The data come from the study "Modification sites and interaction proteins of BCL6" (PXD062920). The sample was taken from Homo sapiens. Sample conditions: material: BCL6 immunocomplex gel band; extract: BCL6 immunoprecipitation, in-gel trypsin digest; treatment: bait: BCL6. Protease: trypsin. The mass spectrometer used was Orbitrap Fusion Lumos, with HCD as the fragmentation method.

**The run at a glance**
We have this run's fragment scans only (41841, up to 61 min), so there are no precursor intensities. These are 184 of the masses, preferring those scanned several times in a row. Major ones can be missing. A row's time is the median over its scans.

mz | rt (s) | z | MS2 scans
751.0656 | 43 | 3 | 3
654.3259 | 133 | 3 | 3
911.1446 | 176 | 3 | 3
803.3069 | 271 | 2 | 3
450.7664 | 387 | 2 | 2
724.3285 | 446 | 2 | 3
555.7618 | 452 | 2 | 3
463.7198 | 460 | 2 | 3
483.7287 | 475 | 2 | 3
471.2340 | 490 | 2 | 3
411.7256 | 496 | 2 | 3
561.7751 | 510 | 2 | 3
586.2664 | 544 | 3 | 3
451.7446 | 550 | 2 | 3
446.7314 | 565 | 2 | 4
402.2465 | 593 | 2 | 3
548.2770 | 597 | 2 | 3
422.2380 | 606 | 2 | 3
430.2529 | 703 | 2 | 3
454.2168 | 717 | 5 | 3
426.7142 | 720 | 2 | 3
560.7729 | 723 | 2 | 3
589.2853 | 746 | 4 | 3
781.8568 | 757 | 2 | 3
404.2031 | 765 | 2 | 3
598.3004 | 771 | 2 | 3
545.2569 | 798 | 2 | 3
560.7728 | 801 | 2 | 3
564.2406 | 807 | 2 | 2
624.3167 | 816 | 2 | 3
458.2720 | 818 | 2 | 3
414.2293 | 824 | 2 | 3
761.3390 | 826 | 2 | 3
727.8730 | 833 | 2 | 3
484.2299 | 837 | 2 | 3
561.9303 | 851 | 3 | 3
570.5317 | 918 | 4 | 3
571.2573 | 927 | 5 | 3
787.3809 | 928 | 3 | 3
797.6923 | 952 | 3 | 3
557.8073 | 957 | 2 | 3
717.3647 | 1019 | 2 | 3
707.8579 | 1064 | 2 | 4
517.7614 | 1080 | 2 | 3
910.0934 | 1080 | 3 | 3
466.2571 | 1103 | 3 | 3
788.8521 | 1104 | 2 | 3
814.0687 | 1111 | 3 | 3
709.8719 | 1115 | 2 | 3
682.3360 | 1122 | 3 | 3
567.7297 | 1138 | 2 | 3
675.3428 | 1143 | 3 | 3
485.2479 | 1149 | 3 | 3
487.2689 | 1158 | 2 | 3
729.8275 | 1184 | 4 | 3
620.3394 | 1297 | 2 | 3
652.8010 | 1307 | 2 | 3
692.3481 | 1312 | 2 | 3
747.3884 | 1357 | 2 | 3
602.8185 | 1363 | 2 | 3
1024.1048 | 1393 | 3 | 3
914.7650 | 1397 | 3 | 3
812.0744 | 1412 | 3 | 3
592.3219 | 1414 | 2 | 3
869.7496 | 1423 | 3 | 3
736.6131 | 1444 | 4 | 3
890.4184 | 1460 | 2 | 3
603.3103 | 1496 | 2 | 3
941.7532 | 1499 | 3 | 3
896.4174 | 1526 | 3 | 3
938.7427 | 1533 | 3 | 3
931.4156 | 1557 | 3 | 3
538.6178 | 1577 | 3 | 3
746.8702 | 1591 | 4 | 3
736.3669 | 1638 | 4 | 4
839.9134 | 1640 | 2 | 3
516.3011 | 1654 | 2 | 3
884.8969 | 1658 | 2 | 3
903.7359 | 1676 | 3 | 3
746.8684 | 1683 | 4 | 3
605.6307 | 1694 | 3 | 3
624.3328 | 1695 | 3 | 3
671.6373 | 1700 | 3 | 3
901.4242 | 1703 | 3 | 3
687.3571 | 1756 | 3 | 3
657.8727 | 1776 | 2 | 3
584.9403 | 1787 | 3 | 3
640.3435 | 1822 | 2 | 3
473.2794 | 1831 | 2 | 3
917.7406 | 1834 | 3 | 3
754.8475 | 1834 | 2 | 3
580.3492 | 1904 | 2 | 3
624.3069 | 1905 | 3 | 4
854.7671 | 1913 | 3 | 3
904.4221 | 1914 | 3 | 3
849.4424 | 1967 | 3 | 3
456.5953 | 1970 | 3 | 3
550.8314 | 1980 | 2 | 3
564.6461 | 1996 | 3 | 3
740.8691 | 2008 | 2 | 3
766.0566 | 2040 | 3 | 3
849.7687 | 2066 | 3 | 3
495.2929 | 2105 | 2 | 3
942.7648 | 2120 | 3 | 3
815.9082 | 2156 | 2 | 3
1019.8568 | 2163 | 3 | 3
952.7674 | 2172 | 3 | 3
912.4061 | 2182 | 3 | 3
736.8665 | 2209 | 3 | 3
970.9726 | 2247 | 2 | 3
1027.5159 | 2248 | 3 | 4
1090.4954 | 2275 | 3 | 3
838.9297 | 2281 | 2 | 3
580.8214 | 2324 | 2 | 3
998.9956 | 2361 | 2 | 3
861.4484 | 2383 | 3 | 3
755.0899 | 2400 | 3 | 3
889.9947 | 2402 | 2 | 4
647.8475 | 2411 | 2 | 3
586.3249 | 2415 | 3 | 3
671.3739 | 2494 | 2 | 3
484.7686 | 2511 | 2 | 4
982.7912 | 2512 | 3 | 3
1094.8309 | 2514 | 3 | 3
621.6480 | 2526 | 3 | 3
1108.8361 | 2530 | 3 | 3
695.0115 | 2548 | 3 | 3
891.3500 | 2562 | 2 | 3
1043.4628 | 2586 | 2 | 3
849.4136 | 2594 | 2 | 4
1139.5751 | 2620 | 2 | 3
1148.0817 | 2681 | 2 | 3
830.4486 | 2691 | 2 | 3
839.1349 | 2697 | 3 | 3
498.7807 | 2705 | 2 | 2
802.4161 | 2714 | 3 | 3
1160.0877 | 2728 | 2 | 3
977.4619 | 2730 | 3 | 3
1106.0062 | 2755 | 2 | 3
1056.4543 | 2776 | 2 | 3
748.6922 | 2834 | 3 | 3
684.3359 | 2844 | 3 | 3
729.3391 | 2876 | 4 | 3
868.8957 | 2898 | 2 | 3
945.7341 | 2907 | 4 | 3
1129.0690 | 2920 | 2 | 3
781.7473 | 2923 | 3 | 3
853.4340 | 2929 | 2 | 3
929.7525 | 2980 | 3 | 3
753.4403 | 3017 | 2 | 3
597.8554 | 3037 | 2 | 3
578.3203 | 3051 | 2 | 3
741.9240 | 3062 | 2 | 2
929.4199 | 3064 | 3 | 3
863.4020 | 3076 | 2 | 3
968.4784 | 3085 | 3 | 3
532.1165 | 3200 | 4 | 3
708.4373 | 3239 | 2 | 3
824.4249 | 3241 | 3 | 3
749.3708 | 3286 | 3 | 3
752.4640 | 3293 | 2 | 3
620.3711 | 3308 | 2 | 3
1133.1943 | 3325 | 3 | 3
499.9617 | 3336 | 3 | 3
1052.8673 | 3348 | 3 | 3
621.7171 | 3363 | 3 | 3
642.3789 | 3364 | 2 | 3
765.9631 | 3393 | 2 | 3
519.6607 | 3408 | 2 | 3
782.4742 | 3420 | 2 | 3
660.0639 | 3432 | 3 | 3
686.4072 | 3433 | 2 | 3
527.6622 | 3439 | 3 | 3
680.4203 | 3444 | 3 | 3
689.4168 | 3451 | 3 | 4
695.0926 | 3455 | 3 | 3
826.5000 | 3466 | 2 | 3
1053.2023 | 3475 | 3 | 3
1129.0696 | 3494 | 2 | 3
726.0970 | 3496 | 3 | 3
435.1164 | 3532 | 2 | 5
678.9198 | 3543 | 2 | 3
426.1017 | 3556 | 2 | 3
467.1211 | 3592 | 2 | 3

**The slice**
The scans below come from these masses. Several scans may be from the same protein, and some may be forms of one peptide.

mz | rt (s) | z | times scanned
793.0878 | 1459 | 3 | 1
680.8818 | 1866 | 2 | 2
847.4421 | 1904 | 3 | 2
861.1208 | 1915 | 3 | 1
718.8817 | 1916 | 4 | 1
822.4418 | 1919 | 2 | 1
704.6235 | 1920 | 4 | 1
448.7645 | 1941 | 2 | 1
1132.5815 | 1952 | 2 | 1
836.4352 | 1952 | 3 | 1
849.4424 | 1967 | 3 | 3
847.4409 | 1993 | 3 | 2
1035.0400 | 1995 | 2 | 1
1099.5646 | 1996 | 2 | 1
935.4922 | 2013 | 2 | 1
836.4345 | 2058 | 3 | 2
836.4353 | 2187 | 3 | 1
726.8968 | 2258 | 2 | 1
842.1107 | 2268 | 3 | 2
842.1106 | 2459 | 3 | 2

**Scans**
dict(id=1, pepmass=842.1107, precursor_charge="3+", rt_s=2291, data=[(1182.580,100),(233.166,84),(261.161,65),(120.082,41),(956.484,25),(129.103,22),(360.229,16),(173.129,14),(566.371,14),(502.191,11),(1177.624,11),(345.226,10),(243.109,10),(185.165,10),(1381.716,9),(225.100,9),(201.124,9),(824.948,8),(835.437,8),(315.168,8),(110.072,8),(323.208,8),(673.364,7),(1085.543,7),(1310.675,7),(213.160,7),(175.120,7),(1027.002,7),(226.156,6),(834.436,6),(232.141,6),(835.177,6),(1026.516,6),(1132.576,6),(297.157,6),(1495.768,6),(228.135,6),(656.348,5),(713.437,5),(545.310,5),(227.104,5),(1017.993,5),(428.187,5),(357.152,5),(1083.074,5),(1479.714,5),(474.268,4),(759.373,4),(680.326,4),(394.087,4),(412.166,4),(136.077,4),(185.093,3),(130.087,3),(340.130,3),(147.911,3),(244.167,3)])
Possible identities:
  FIVLNSLNQNAKPEGPEQAELGR | high
Fragment assignments:
ion	m/z
y1	175.120
y2	232.141
y3	345.226
y4	474.268
y5	545.310
y6	673.364
y9	956.484
y11	1182.580
y12	1310.675
y13	1381.716
y14	1495.768
y19++	1026.516
b2	261.161
b3	360.229
y19-NH3++	1017.993
a2	233.166
internal SL-CO	173.129
internal IV-CO	185.165
internal SL	201.124
internal IV	213.160
internal KP	226.156
internal PE	227.104
internal LN	228.135
internal NQ	243.109
internal LNS-H2O	297.157
internal LNS	315.168
internal NQN	357.152
imm. F	120.082

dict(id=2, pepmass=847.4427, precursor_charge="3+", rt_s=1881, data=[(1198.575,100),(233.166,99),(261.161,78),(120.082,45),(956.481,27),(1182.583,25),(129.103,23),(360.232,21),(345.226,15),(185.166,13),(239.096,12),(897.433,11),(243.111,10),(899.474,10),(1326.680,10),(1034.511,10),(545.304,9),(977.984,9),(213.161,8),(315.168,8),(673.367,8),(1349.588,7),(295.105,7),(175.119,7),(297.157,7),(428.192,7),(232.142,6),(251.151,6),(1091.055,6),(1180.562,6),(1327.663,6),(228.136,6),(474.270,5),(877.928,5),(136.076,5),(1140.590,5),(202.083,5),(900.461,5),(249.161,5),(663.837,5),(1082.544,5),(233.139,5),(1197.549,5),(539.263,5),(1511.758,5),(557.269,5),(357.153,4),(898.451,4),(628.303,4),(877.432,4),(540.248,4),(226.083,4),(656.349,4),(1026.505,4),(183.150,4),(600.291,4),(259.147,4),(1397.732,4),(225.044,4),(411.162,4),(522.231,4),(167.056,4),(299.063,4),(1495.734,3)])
Against scan 1, this peptide measures about 16.00 Da heavier. Recurring here: scan 1's b3, y1, y2, y3, y4, y5, y6 and y9. Moved by the same mass, divided by the ion's charge: scan 1's y11 to 1198.575, y12 to 1326.680, y14 to 1511.758, y19++ to 1034.511.
Possible identities:
  FIVLNSLNQNAKP[+15.9949]EGPEQAELGR | medium
Fragment assignments:
ion	m/z
y1	175.119
y2	232.142
y3	345.226
y4	474.270
y5	545.304
y6	673.367
y9	956.481
y11	1198.575
y12	1326.680
y12++	663.837
y14	1511.758
y16++	877.432
y19++	1034.511
y20++	1091.055
y21++	1140.590
b2	261.161
b3	360.232
y11-H2O	1180.562
y20-NH3++	1082.544
a2	233.166
internal IV-CO	185.166
internal NS	202.083
internal IV	213.161
internal LN	228.136
internal NQ	243.111
internal LNS-H2O	297.157
internal LNS	315.168
internal NQN	357.153
internal NQNA	428.192
imm. F	120.082
y16++ isotope	877.928

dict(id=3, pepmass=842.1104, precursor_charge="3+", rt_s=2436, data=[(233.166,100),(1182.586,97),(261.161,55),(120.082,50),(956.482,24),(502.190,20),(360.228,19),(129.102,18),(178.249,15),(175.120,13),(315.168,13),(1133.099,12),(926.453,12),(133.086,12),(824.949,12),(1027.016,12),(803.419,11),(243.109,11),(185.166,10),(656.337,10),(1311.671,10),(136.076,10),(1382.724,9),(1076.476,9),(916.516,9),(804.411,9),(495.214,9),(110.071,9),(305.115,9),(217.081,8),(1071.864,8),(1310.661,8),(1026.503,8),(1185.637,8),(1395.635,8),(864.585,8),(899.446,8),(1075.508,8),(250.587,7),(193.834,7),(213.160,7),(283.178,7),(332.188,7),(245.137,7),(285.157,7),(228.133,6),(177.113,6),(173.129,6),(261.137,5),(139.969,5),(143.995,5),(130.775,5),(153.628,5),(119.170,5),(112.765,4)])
Same precursor as scan 1, but 2 min later. Recurring here: that scan's b2, b3, y1, y9, y11, y12 and y19++.
Possible identities:
  FIVLNSLNQNAKPEGPEQAELGR | fairly high
Fragment assignments:
ion	m/z
y1	175.120
y8	899.446
y9	956.482
y11	1182.586
y12	1310.661
y19++	1026.503
b2	261.161
b3	360.228
y6-NH3	656.337
a2	233.166
internal IV-CO	185.166
internal IV	213.160
internal LN	228.133
internal NQ	243.109
internal LNS	315.168
imm. F	120.082
y12 isotope	1311.671

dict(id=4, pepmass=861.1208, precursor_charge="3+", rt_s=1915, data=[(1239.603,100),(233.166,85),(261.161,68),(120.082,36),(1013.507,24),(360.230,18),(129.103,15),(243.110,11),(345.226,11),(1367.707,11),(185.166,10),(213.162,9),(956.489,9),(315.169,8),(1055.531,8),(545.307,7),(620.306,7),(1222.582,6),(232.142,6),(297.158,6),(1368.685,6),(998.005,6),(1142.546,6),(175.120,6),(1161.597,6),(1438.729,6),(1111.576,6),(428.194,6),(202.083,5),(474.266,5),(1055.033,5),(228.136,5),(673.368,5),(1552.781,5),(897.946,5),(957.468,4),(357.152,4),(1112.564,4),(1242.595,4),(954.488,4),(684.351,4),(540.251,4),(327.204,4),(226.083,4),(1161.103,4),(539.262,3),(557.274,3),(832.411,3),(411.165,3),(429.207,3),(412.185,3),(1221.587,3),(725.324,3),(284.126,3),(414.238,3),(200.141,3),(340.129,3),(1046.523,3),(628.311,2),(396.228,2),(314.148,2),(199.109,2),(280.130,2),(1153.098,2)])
Against scan 1, the neutral mass is about 57.03 Da heavier. The peaks in common include scan 1's b2, b3, y1, y2, y3, y4, y5 and y6. Shifted by that mass: that scan's y9 to 1013.507, y11 to 1239.603, y12 to 1367.707, y13 to 1438.729, y14 to 1552.781.
Possible identities:
  FIVLNSLNQNAKPEGPE[+57.0215]QAELGR | medium
Fragment assignments:
ion	m/z
y1	175.120
y2	232.142
y3	345.226
y4	474.266
y5	545.307
y6	673.368
y8	956.489
y9	1013.507
y10	1142.546
y11	1239.603
y11++	620.306
y12	1367.707
y12++	684.351
y13	1438.729
y14	1552.781
y16++	897.946
y17++	954.488
y18++	998.005
y19++	1055.033
y20++	1111.576
y21++	1161.103
b2	261.161
b3	360.230
y11-H2O	1221.587
y11-NH3	1222.582
y15-NH3++	832.411
a2	233.166
internal IV-CO	185.166
internal AK	200.141
internal NS	202.083
internal IV	213.162
internal LN	228.136
internal NQ	243.110
internal PE[+57.0215]	284.126
internal LNS-H2O	297.158
internal QNA	314.148
internal LNS	315.169
internal VLN	327.204
internal NQN	357.152
internal PE[+57.0215]Q	412.185
internal VLNS	414.238
internal NQNA	428.194
imm. F	120.082
y19++ isotope	1055.531
y21++ isotope	1161.597

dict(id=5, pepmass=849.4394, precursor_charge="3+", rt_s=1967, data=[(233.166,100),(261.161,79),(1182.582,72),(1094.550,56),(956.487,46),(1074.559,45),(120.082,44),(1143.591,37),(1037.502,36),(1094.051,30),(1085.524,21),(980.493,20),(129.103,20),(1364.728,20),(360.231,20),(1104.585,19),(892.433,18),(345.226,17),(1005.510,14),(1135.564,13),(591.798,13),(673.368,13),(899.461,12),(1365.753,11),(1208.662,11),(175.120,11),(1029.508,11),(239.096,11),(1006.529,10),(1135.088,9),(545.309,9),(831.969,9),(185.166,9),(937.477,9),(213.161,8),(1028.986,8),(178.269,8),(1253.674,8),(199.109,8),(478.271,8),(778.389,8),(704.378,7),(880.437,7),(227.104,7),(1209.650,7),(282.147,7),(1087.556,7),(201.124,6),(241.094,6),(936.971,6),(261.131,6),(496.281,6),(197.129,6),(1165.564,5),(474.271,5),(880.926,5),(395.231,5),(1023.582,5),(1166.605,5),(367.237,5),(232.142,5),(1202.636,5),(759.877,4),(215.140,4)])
Possible identities: unidentified

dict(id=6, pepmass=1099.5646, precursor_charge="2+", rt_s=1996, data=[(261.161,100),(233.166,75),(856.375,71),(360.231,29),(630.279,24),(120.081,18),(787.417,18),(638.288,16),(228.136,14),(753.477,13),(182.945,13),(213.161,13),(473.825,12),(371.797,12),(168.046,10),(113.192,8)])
Relative to scan 3, this peptide measures about 326.19 Da lighter. Shared peaks include scan 3's b2 and b3. Moved by the same mass: that scan's y9 to 630.279 (y6 here), y11 to 856.375 (y8 here).
Possible identities:
  FIVLNSLNQNAKPEGPEQAE | low
Fragment assignments:
ion	m/z
y6	630.279
y8	856.375
b2	261.161
b3	360.231
a2	233.166
internal IV	213.161
internal LN	228.136
imm. F	120.081

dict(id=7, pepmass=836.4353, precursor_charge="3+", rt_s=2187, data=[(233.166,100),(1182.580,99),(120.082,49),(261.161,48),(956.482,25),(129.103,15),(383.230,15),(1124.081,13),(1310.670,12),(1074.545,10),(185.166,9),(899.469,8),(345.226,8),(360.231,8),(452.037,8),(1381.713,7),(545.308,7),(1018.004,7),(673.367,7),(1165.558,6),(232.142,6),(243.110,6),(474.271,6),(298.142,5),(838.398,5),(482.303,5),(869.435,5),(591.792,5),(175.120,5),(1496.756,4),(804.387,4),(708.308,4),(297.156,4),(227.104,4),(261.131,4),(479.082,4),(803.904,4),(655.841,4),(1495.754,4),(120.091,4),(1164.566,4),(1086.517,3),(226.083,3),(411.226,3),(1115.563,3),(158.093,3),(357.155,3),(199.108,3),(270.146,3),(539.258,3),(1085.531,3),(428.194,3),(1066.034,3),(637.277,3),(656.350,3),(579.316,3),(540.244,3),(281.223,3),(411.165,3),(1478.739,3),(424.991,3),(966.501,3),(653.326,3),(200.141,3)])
Against scan 3, this peptide measures about 17.03 Da lighter. Shared peaks include scan 3's b2, b3, y1, y9, y11 and y12. Shifted by that mass, divided by the ion's charge: scan 3's y19++ to 1018.004.
Possible identities:
  FIVLN[-17.0265]SLNQNAKPEGPEQAELGR | medium
Fragment assignments:
ion	m/z
y1	175.120
y2	232.142
y3	345.226
y4	474.271
y5	545.308
y6	673.367
y8	899.469
y9	956.482
y10	1085.531
y11	1182.580
y11++	591.792
y12	1310.670
y12++	655.841
y13	1381.713
y14	1495.754
y16++	869.435
y19++	1018.004
y20++	1074.545
y21++	1124.081
b2	261.161
b3	360.231
y1-NH3	158.093
y6-NH3	656.350
y11-H2O	1164.566
y11-NH3	1165.558
y14-NH3	1478.739
y15-NH3++	803.904
y20-NH3++	1066.034
y21-NH3++	1115.563
a2	233.166
internal PE-CO	199.108
internal AK	200.141
internal PE	227.104
internal NQ	243.110
internal LN[-17.0265]S	298.142
internal NQN	357.155
internal LN[-17.0265]SL	411.226
internal NQNA	428.194
imm. F	120.082
y14 isotope	1496.756

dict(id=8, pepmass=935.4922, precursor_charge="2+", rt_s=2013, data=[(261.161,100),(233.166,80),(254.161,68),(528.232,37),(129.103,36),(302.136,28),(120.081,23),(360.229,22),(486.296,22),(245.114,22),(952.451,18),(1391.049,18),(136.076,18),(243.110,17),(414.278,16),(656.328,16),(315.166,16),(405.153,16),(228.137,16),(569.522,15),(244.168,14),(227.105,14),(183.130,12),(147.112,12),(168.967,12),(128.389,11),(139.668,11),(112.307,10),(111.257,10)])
Relative to scan 3, this peptide measures about 654.34 Da lighter. The peaks in common include that scan's b2 and b3. Shifted by that mass: scan 3's y8 to 245.114 (y2 here), y9 to 302.136 (y3 here), y12 to 656.328 (y6 here).
Possible identities:
  FIVLNSLNQNAKPEGPE | fairly high
Fragment assignments:
ion	m/z
y2	245.114
y3	302.136
y5	528.232
y6	656.328
b2	261.161
b3	360.229
y2-H2O	227.105
a2	233.166
internal LN	228.137
internal NQ	243.110
internal LNS	315.166
imm. F	120.081

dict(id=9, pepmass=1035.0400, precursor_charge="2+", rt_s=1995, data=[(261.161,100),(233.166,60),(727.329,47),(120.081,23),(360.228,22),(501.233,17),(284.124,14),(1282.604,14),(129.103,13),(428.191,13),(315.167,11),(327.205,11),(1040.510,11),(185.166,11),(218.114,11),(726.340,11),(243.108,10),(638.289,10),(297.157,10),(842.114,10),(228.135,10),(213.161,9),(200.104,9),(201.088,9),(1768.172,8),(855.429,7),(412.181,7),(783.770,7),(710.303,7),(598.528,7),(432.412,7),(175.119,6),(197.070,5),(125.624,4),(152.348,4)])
Relative to scan 8, this peptide measures about 199.10 Da heavier. Shared peaks include scan 8's b2 and b3. Shifted by that mass: scan 8's y3 to 501.233 (y5 here), y5 to 727.329 (y7 here), y6 to 855.429 (y8 here).
Possible identities:
  FIVLNSLNQNAKPEGPEQA | fairly high
Fragment assignments:
ion	m/z
y2	218.114
y5	501.233
y7	727.329
y8	855.429
y10	1040.510
y12	1282.604
b2	261.161
b3	360.228
y2-H2O	200.104
y2-NH3	201.088
y7-NH3	710.303
a2	233.166
internal IV-CO	185.166
internal IV	213.161
internal LN	228.135
internal NQ	243.108
internal PEG	284.124
internal LNS-H2O	297.157
internal LNS	315.167
internal VLN	327.205
internal GPEQ	412.181
internal NQNA	428.191
imm. F	120.081

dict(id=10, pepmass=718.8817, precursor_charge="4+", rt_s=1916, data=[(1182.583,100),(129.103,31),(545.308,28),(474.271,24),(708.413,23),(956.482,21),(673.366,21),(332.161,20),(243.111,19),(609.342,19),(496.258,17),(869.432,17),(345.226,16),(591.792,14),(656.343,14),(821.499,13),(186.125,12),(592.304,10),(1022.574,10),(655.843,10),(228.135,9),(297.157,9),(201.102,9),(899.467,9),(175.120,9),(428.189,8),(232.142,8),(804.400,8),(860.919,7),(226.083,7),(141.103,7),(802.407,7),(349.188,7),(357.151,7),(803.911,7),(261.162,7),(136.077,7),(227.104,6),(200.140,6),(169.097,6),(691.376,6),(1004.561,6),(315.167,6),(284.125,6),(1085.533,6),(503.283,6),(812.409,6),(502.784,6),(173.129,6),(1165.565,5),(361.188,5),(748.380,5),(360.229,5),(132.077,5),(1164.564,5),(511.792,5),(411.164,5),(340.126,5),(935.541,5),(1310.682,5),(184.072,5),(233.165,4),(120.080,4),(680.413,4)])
Compared with scan 1, the neutral mass is about 348.19 Da heavier. The peaks in common include scan 1's y2, y3, y4, y5, y6, y9, y11 and y12. Moved by the same mass: scan 1's b2 to 609.342 (b4 here), b3 to 708.413 (b5 here).
Possible identities:
  [+57.0215]-YKFIVLNSLNQNAKPEGPEQAELGR | medium
Fragment assignments:
ion	m/z
y1	175.120
y2	232.142
y3	345.226
y4	474.271
y5	545.308
y6	673.366
y7	802.407
y8	899.467
y9	956.482
y10	1085.533
y11	1182.583
y11++	591.792
y12	1310.682
y12++	655.843
y14++	748.380
y15++	812.409
y16++	869.432
b2	349.188
b3	496.258
b4	609.342
b5	708.413
b6	821.499
b7	935.541
b8	1022.574
b8++	511.792
y6-NH3	656.343
y11-H2O	1164.564
y11-NH3	1165.565
y15-NH3++	803.911
y16-NH3++	860.919
b2-NH3	332.161
b5-NH3	691.376
b8-H2O	1004.561
b8-H2O++	502.784
b8-NH3++	503.283
a5	680.413
internal AK	200.140
internal PE	227.104
internal LN	228.135
internal FI-CO	233.165
internal NQ	243.111
internal FI	261.162
internal PEG	284.125
internal LNS-H2O	297.157
internal LNS	315.167
internal NQN	357.151
internal FIV	360.229
internal NQNA	428.189
imm. F	120.080
imm. Y	136.077

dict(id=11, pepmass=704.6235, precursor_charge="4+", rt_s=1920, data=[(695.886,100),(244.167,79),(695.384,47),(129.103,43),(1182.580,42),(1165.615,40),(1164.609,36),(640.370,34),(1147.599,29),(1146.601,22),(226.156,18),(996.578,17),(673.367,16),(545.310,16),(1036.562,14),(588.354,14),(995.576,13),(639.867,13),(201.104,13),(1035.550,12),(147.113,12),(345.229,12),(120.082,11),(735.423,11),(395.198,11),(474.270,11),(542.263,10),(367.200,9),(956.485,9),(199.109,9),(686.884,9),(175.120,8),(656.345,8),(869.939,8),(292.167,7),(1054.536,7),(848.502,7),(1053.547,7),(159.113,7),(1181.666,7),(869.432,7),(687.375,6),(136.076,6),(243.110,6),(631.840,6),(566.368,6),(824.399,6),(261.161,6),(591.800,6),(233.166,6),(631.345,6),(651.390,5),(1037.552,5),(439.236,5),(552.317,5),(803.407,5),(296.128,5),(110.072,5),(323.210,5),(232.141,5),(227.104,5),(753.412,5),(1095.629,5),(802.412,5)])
Compared with scan 1, the neutral mass is about 291.15 Da heavier. Recurring here: scan 1's y1, y2, y3, y4, y5, y6, y9 and y11. Moved by the same mass: scan 1's b2 to 552.317 (b4 here), b3 to 651.390 (b5 here).
Possible identities:
  YKFIVLNSLNQNAKPEGPEQAELGR | high
Fragment assignments:
ion	m/z
y1	175.120
y2	232.141
y3	345.229
y4	474.270
y5	545.310
y6	673.367
y7	802.412
y9	956.485
y11	1182.580
y11++	591.800
y16++	869.432
y23++++	631.840
b2	292.167
b3	439.236
b4	552.317
b5	651.390
b13++	753.412
y6-NH3	656.345
y15-H2O++	803.407
imm. F	120.082
imm. Y	136.076
y16++ isotope	869.939

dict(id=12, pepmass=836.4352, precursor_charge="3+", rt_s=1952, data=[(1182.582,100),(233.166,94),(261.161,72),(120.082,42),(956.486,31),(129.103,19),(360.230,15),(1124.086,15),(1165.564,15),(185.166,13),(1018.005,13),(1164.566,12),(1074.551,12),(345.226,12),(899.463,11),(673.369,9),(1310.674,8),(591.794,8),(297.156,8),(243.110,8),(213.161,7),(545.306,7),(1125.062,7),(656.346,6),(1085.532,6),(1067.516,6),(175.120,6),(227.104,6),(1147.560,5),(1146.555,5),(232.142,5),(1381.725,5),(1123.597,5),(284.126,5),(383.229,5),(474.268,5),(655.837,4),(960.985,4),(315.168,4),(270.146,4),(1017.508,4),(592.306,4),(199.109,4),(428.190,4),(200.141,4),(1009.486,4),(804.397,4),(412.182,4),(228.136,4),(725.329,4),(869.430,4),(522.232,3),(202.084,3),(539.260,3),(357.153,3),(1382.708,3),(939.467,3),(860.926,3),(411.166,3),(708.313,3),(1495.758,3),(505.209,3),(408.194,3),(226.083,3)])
Against scan 3, this peptide measures about 17.03 Da lighter. Shared peaks include scan 3's b2, b3, y1, y8, y9, y11 and y12. Shifted by that mass, divided by the ion's charge: scan 3's y19++ to 1018.005.
Possible identities:
  FIVLNSLN[-17.0265]QNAKPEGPEQAELGR | low
  FIVLNSLNQN[-17.0265]AKPEGPEQAELGR | very low
  FIVLN[-17.0265]SLNQNAKPEGPEQAELGR | very low
  FIVLNSLNQ[-17.0265]NAKPEGPEQAELGR | very low
Too few site-determining ions to place the modification firmly.
Fragment assignments (top candidate):
ion	m/z
y1	175.120
y2	232.142
y3	345.226
y4	474.268
y5	545.306
y6	673.369
y8	899.463
y9	956.486
y10	1085.532
y11	1182.582
y11++	591.794
y12	1310.674
y12++	655.837
y13	1381.725
y14	1495.758
y16++	860.926
y18++	960.985
y19++	1018.005
y20++	1074.551
y21++	1124.086
b2	261.161
b3	360.230
b19++	1017.508
y6-NH3	656.346
y9-NH3	939.467
y10-H2O	1067.516
y11-H2O	1164.566
y11-NH3	1165.564
y19-NH3++	1009.486
a2	233.166
internal IV-CO	185.166
internal PE-CO	199.109
internal AK	200.141
internal NS	202.084
internal IV	213.161
internal N[-17.0265]Q	226.083
internal PE	227.104
internal LN	228.136
internal QN	243.110
internal PEG	284.126
internal LNS-H2O	297.156
internal LNS	315.168
internal N[-17.0265]QNA	411.166
internal NSLN[-17.0265]	412.182
imm. F	120.082

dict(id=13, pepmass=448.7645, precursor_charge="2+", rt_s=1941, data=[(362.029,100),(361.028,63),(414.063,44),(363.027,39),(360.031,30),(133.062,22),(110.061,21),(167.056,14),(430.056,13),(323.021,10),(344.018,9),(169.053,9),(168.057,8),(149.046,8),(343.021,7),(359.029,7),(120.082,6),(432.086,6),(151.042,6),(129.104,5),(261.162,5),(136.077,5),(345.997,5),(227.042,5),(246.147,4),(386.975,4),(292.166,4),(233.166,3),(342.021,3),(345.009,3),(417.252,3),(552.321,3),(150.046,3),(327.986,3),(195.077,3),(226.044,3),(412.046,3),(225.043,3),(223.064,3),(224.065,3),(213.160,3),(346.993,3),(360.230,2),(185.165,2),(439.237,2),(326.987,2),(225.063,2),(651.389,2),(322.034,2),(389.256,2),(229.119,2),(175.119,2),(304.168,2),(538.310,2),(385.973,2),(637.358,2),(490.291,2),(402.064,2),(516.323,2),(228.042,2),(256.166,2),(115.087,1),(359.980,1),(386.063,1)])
Against scan 11, this peptide measures about 1918.95 Da lighter. Recurring here: that scan's b2, b3, b4 and b5.
Possible identities:
  YKFIVLN | low
Fragment assignments:
ion	m/z
y1	133.062
y2	246.147
b2	292.166
b3	439.237
b4	552.321
b5	651.389
y2-NH3	229.119
imm. F	120.082
imm. Y	136.077

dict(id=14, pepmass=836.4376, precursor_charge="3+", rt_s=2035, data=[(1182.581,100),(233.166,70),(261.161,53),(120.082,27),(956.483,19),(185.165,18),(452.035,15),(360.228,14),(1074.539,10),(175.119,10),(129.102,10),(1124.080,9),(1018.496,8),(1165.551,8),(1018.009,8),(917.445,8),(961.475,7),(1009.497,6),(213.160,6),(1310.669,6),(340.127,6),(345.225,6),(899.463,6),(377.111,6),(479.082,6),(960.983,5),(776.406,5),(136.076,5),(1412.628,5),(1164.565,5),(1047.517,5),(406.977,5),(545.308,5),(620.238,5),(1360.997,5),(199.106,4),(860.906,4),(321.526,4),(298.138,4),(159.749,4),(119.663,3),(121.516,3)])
Possible identities:
  FIVLNSLNQN[-17.0265]AKPEGPEQAELGR | very low
  FIVLNSLN[-17.0265]QNAKPEGPEQAELGR | very low
Too few site-determining ions to place the modification firmly.
Fragment assignments (top candidate):
ion	m/z
y1	175.119
y3	345.225
y5	545.308
y8	899.463
y9	956.483
y11	1182.581
y12	1310.669
y16++	860.906
y17++	917.445
y18++	960.983
y19++	1018.009
y20++	1074.539
y21++	1124.080
b2	261.161
b3	360.228
b14++	776.406
y11-H2O	1164.565
y11-NH3	1165.551
y19-NH3++	1009.497
a2	233.166
internal IV-CO	185.165
internal IV	213.160
internal NQN[-17.0265]	340.127
imm. F	120.082

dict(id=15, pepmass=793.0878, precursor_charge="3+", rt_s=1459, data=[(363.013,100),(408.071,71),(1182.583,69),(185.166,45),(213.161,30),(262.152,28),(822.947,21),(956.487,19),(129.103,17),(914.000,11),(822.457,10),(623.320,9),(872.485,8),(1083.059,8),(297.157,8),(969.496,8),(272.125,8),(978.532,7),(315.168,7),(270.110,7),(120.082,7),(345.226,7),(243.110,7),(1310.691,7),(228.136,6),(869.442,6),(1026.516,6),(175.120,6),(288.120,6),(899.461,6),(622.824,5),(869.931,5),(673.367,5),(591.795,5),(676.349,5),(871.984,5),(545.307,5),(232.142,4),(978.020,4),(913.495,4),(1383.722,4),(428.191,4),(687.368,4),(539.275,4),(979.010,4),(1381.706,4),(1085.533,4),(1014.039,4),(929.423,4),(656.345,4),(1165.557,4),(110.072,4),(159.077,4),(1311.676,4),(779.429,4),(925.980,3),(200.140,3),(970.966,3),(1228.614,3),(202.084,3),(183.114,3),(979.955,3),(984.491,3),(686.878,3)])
Relative to scan 3, this peptide measures about 147.07 Da lighter. Recurring here: that scan's y1, y8, y9, y11 and y19++. Shifted by that mass: that scan's b3 to 213.161 (b2 here).
Possible identities:
  IVLNSLNQNAKPEGPEQAELGR | high
Fragment assignments:
ion	m/z
y1	175.120
y2	232.142
y3	345.226
y5	545.307
y6	673.367
y8	899.461
y9	956.487
y10	1085.533
y11	1182.583
y11++	591.795
y12	1310.691
y13	1381.706
y16++	869.442
y17++	925.980
y18++	969.496
y19++	1026.516
y20++	1083.059
b2	213.161
y6-NH3	656.345
y11-NH3	1165.557
b9-H2O	978.532
b15-H2O++	779.429
a2	185.166
internal LNS-H2O	297.157
internal LNS	315.168
internal NQNA	428.191

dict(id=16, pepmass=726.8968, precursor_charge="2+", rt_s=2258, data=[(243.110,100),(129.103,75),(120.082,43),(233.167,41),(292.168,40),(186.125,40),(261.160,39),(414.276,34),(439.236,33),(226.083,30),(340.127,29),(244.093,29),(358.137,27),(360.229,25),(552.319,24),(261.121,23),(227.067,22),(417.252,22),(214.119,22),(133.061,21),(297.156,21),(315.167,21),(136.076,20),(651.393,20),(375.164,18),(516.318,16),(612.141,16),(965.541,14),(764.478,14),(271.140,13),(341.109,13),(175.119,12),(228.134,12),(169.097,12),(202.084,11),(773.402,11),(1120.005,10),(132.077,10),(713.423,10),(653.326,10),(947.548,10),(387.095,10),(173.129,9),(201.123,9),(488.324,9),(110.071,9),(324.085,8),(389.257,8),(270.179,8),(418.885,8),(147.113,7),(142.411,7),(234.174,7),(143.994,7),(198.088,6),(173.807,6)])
Against scan 11, this peptide measures about 1362.69 Da lighter. Recurring here: that scan's b2, b3, b4 and b5.
Possible identities:
  YKFIVLNSLNQN | high
Fragment assignments:
ion	m/z
y1	133.061
y2	261.121
y3	375.164
b2	292.168
b3	439.236
b4	552.319
b5	651.393
b6	764.478
b8	965.541
y2-H2O	243.110
y2-NH3	244.093
y3-NH3	358.137
b8-H2O	947.548
internal LNS-H2O	297.156
internal LNS	315.167
internal FIV	360.229
internal KFI	389.257
internal KFIV	488.324
imm. F	120.082
imm. Y	136.076

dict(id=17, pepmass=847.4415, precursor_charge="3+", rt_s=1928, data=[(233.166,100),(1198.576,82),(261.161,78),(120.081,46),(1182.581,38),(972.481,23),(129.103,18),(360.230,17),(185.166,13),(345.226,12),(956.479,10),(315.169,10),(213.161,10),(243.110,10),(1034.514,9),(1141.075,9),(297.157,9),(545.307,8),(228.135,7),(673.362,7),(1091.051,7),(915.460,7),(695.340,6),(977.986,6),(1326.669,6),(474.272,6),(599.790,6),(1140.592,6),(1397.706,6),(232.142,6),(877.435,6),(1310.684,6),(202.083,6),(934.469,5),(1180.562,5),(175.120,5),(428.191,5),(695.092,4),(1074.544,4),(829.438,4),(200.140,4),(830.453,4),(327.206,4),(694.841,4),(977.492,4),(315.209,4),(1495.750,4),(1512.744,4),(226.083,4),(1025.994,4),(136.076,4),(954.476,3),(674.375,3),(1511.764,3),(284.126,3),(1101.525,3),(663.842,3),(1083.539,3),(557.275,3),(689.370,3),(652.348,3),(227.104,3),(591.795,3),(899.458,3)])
Relative to scan 1, the neutral mass is about 15.99 Da heavier. Shared peaks include scan 1's b2, b3, y1, y2, y3, y4, y5 and y6. Shifted by that mass: that scan's y9 to 972.481, y11 to 1198.576, y12 to 1326.669, y13 to 1397.706, y14 to 1511.764.
Possible identities:
  FIVLNSLNQNAKPEGP[+15.9949]EQAELGR | medium
Fragment assignments:
ion	m/z
y1	175.120
y2	232.142
y3	345.226
y4	474.272
y5	545.307
y6	673.362
y8	915.460
y9	972.481
y10	1101.525
y11	1198.576
y11++	599.790
y12	1326.669
y12++	663.842
y13	1397.706
y14	1511.764
y16++	877.435
y18++	977.492
y19++	1034.514
y20++	1091.051
y21++	1140.592
b2	261.161
b3	360.230
y9-H2O	954.476
y11-H2O	1180.562
y19-NH3++	1025.994
a2	233.166
internal IV-CO	185.166
internal AK	200.140
internal NS	202.083
internal IV	213.161
internal PE	227.104
internal LN	228.135
internal NQ	243.110
internal PEG	284.126
internal LNS-H2O	297.157
internal LNS	315.169
internal VLN	327.206
internal NQNA	428.191
imm. F	120.081
y18++ isotope	977.986

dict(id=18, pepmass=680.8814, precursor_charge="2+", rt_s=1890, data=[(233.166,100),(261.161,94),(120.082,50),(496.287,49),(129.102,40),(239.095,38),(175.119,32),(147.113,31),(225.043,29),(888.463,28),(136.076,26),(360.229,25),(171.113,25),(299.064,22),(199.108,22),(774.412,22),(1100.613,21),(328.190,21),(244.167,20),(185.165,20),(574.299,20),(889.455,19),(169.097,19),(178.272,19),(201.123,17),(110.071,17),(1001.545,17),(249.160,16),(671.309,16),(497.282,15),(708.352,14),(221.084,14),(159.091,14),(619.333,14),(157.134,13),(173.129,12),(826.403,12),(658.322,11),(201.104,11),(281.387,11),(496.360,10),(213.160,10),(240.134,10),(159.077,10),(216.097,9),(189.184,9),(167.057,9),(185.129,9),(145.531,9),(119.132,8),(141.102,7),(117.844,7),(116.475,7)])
Compared with scan 9, the neutral mass is about 708.32 Da lighter. Shared peaks include scan 9's b2 and b3. Shifted by that mass: scan 9's y8 to 147.113 (y1 here), y12 to 574.299 (y5 here).
Possible identities:
  FIVLNSLNQNAK | high
Fragment assignments:
ion	m/z
y1	147.113
y5	574.299
y7	774.412
y8	888.463
y9	1001.545
y10	1100.613
b2	261.161
b3	360.229
y1-H2O	129.102
y2-NH3	201.123
a2	233.166
imm. F	120.082

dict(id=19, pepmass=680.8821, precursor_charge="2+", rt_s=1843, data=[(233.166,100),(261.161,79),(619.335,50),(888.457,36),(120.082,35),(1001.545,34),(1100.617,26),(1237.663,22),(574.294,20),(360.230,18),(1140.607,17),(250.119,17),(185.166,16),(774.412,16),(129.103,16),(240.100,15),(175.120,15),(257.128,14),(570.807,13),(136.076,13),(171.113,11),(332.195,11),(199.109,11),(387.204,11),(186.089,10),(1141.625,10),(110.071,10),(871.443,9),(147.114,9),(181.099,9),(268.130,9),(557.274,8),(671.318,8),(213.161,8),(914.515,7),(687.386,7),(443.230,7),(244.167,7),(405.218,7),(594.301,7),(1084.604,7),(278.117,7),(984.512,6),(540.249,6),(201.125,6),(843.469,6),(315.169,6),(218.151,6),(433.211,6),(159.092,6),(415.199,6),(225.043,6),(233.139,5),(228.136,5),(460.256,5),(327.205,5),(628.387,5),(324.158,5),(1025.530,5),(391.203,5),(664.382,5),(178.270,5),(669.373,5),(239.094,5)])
Same precursor as scan 18. Recurring here: that scan's b2, b3, y1, y5, y7, y8, y9 and y10.
Possible identities:
  FIVLNSLNQNAK | high
Fragment assignments:
ion	m/z
y1	147.114
y2	218.151
y3	332.195
y4	460.256
y5	574.294
y6	687.386
y7	774.412
y8	888.457
y9	1001.545
y10	1100.617
b2	261.161
b3	360.230
y1-H2O	129.103
y2-NH3	201.125
y3-NH3	315.169
y4-NH3	443.230
y5-NH3	557.274
y8-NH3	871.443
y9-NH3	984.512
a2	233.166
internal IV-CO	185.166
internal NA	186.089
internal IV	213.161
internal LN	228.136
internal VLN	327.205
imm. F	120.082

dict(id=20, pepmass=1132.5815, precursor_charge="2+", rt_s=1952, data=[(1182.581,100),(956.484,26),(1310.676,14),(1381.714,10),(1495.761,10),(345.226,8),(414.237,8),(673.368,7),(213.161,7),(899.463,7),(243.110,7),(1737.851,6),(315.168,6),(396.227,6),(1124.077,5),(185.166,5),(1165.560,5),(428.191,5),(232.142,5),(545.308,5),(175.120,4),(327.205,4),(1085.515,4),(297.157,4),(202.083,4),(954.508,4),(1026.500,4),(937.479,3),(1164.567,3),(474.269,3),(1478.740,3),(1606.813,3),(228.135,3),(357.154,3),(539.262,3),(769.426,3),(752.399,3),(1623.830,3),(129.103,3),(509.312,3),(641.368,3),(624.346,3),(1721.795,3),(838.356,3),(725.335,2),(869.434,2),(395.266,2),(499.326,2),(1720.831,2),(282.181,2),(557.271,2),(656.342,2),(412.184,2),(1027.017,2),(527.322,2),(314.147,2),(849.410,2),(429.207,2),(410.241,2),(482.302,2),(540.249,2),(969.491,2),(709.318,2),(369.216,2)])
Relative to scan 15, the neutral mass is about 113.09 Da lighter. The peaks in common include scan 15's y6, y8, y9, y11, y12, y13, y16++ and y18++.
Possible identities:
  VLNSLNQNAKPEGPEQAELGR | high
Fragment assignments:
ion	m/z
y1	175.120
y2	232.142
y3	345.226
y4	474.269
y5	545.308
y6	673.368
y8	899.463
y9	956.484
y11	1182.581
y12	1310.676
y13	1381.714
y14	1495.761
y15	1623.830
y16	1737.851
y16++	869.434
y18++	969.491
b2	213.161
b3	327.205
b4	414.237
b5	527.322
b6	641.368
b7	769.426
b9	954.508
y6-NH3	656.342
y11-H2O	1164.567
y11-NH3	1165.560
y14-NH3	1478.740
y16-NH3	1720.831
b4-H2O	396.227
b5-H2O	509.312
b7-NH3	752.399
b9-NH3	937.479
a2	185.166
a5	499.326
parent-NH3++	1124.077
internal NS	202.083
internal LN	228.135
internal NQ	243.110
internal LNS-H2O	297.157
internal QNA	314.147
internal LNS	315.168
internal NQN	357.154
internal GPEQ	412.184
internal NQNA	428.191

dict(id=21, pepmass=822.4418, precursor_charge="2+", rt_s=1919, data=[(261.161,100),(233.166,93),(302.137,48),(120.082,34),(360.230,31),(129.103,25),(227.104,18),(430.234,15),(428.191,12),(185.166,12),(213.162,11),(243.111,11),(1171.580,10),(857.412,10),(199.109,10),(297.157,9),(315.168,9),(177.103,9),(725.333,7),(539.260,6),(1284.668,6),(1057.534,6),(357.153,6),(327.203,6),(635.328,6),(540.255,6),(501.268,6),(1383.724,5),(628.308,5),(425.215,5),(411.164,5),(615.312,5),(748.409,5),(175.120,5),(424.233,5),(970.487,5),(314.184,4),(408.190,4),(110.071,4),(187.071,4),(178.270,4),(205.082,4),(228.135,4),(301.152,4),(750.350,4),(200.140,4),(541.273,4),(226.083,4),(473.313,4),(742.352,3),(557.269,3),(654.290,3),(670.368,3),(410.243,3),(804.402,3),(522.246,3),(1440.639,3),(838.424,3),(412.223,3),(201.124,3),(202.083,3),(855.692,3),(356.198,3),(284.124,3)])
Compared with scan 8, the neutral mass is about 226.10 Da lighter. Recurring here: that scan's b2 and b3. Moved by the same mass: scan 8's y5 to 302.137 (y3 here), y6 to 430.234 (y4 here).
Possible identities:
  FIVLNSLNQNAKPEG | high
Fragment assignments:
ion	m/z
y2	205.082
y3	302.137
y4	430.234
y5	501.268
y6	615.312
y8	857.412
y9	970.487
y10	1057.534
y11	1171.580
y12	1284.668
y13	1383.724
b2	261.161
b3	360.230
b4	473.313
y2-H2O	187.071
y3-H2O	284.124
y4-H2O	412.223
a2	233.166
internal IV-CO	185.166
internal PE-CO	199.109
internal AK	200.140
internal SL	201.124
internal NS	202.083
internal IV	213.162
internal PE	227.104
internal LN	228.135
internal NQ	243.111
internal LNS-H2O	297.157
internal NAK	314.184
internal LNS	315.168
internal VLN	327.203
internal NQN	357.153
internal NQNA	428.191
imm. F	120.082

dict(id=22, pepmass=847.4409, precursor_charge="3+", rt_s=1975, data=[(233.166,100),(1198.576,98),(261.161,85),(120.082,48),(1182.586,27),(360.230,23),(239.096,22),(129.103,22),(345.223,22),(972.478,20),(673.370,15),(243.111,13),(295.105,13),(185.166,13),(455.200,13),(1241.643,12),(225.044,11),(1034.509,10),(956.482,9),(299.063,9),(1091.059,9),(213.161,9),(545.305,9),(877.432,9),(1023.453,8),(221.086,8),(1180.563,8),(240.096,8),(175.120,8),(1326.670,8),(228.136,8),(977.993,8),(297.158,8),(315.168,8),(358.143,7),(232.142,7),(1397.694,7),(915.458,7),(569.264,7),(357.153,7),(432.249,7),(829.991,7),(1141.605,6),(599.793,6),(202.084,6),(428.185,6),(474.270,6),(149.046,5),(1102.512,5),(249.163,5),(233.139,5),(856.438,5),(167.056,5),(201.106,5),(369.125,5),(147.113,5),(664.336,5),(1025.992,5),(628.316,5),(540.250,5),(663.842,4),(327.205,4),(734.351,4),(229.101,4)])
Relative to scan 1, this peptide measures about 15.99 Da heavier. Shared peaks include scan 1's b2, b3, y1, y2, y3, y4, y5 and y6. Shifted by that mass, divided by the ion's charge: that scan's y9 to 972.478, y11 to 1198.576, y12 to 1326.670, y13 to 1397.694, y19++ to 1034.509.
Possible identities:
  FIVLNSLNQNAKPEGP[+15.9949]EQAELGR | medium
Fragment assignments:
ion	m/z
y1	175.120
y2	232.142
y3	345.223
y4	474.270
y5	545.305
y6	673.370
y8	915.458
y9	972.478
y11	1198.576
y11++	599.793
y12	1326.670
y12++	663.842
y13	1397.694
y16++	877.432
y19++	1034.509
y20++	1091.059
b2	261.161
b3	360.230
y11-H2O	1180.563
y19-NH3++	1025.992
a2	233.166
internal IV-CO	185.166
internal NS	202.084
internal IV	213.161
internal LN	228.136
internal NQ	243.111
internal LNS-H2O	297.158
internal LNS	315.168
internal VLN	327.205
internal NQN	357.153
imm. F	120.082

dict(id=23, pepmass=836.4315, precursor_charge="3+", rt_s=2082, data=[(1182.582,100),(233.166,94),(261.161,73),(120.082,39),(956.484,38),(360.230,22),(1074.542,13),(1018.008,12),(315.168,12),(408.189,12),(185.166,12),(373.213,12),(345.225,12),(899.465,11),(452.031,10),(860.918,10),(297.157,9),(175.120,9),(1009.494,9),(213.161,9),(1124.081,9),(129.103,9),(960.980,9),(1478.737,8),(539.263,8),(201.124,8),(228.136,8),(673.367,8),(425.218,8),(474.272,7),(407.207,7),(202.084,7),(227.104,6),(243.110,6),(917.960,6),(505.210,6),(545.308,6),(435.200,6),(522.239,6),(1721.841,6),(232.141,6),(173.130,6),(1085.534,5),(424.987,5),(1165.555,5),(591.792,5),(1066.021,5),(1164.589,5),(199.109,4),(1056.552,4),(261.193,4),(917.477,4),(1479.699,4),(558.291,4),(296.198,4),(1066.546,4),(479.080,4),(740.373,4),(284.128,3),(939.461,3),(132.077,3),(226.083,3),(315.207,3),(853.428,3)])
Compared with scan 3, the neutral mass is about 17.04 Da lighter. Shared peaks include scan 3's b2, b3, y1, y8, y9 and y11. Moved by the same mass, divided by the ion's charge: that scan's y19++ to 1018.008.
Possible identities:
  FIVLNSLNQN[-17.0265]AKPEGPEQAELGR | low
  FIVLNSLN[-17.0265]QNAKPEGPEQAELGR | very low
Too few site-determining ions to place the modification firmly.
Fragment assignments (top candidate):
ion	m/z
y1	175.120
y2	232.141
y3	345.225
y4	474.272
y5	545.308
y6	673.367
y8	899.465
y9	956.484
y10	1085.534
y11	1182.582
y11++	591.792
y14	1478.737
y16++	860.918
y18++	960.980
y19++	1018.008
y20++	1074.542
y21++	1124.081
b2	261.161
b3	360.230
y9-NH3	939.461
y11-NH3	1165.555
y19-NH3++	1009.494
y20-NH3++	1066.021
a2	233.166
internal SL-CO	173.130
internal IV-CO	185.166
internal PE-CO	199.109
internal SL	201.124
internal NS	202.084
internal IV	213.161
internal QN[-17.0265]	226.083
internal PE	227.104
internal LN	228.136
internal NQ	243.110
internal PEG	284.128
internal N[-17.0265]AK	297.157
internal LNS	315.168
internal QN[-17.0265]AK	425.218
imm. F	120.082

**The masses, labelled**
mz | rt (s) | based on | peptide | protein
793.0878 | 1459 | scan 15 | IVLNSLNQNAKPEGPEQAELGR | BCL6
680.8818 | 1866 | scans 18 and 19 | FIVLNSLNQNAK | BCL6
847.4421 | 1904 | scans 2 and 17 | FIVLNSLNQNAKP[+15.9949]EGPEQAELGR (uncertain) | BCL6, if the peptide is right
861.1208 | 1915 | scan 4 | FIVLNSLNQNAKPEGPE[+57.0215]QAELGR (uncertain) | BCL6, if the peptide is right
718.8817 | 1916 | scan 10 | [+57.0215]-YKFIVLNSLNQNAKPEGPEQAELGR (uncertain) | BCL6, if the peptide is right
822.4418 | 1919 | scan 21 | FIVLNSLNQNAKPEG | BCL6
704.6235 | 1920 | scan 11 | YKFIVLNSLNQNAKPEGPEQAELGR | BCL6
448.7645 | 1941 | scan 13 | YKFIVLN (uncertain) | BCL6, if the peptide is right
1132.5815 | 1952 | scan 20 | VLNSLNQNAKPEGPEQAELGR | BCL6
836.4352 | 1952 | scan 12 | FIVLNSLN[-17.0265]QNAKPEGPEQAELGR (uncertain) | BCL6, if the peptide is right
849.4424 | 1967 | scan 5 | no label | -
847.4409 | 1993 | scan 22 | FIVLNSLNQNAKPEGP[+15.9949]EQAELGR (uncertain) | BCL6, if the peptide is right
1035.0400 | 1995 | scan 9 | FIVLNSLNQNAKPEGPEQA | BCL6
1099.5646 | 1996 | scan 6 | FIVLNSLNQNAKPEGPEQAE (uncertain) | BCL6, if the peptide is right
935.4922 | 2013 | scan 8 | FIVLNSLNQNAKPEGPE | BCL6
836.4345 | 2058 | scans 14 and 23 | FIVLNSLNQN[-17.0265]AKPEGPEQAELGR (uncertain) | BCL6, if the peptide is right
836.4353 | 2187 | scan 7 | FIVLN[-17.0265]SLNQNAKPEGPEQAELGR (uncertain) | BCL6, if the peptide is right
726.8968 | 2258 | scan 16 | YKFIVLNSLNQN | BCL6
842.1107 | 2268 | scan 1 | FIVLNSLNQNAKPEGPEQAELGR | BCL6
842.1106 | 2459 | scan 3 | FIVLNSLNQNAKPEGPEQAELGR | BCL6

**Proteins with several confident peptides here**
- Scans 1, 3, 8, 9, 11, 15, 16, 18, 19, 20 and 21: 9 peptides of B-cell lymphoma 6 protein (BCL6, P41182). These scans cover residues 378-402 of its 706 residues. Scans 2, 4, 6, 7, 10, 12, 13, 14, 17, 22 and 23 may belong here too.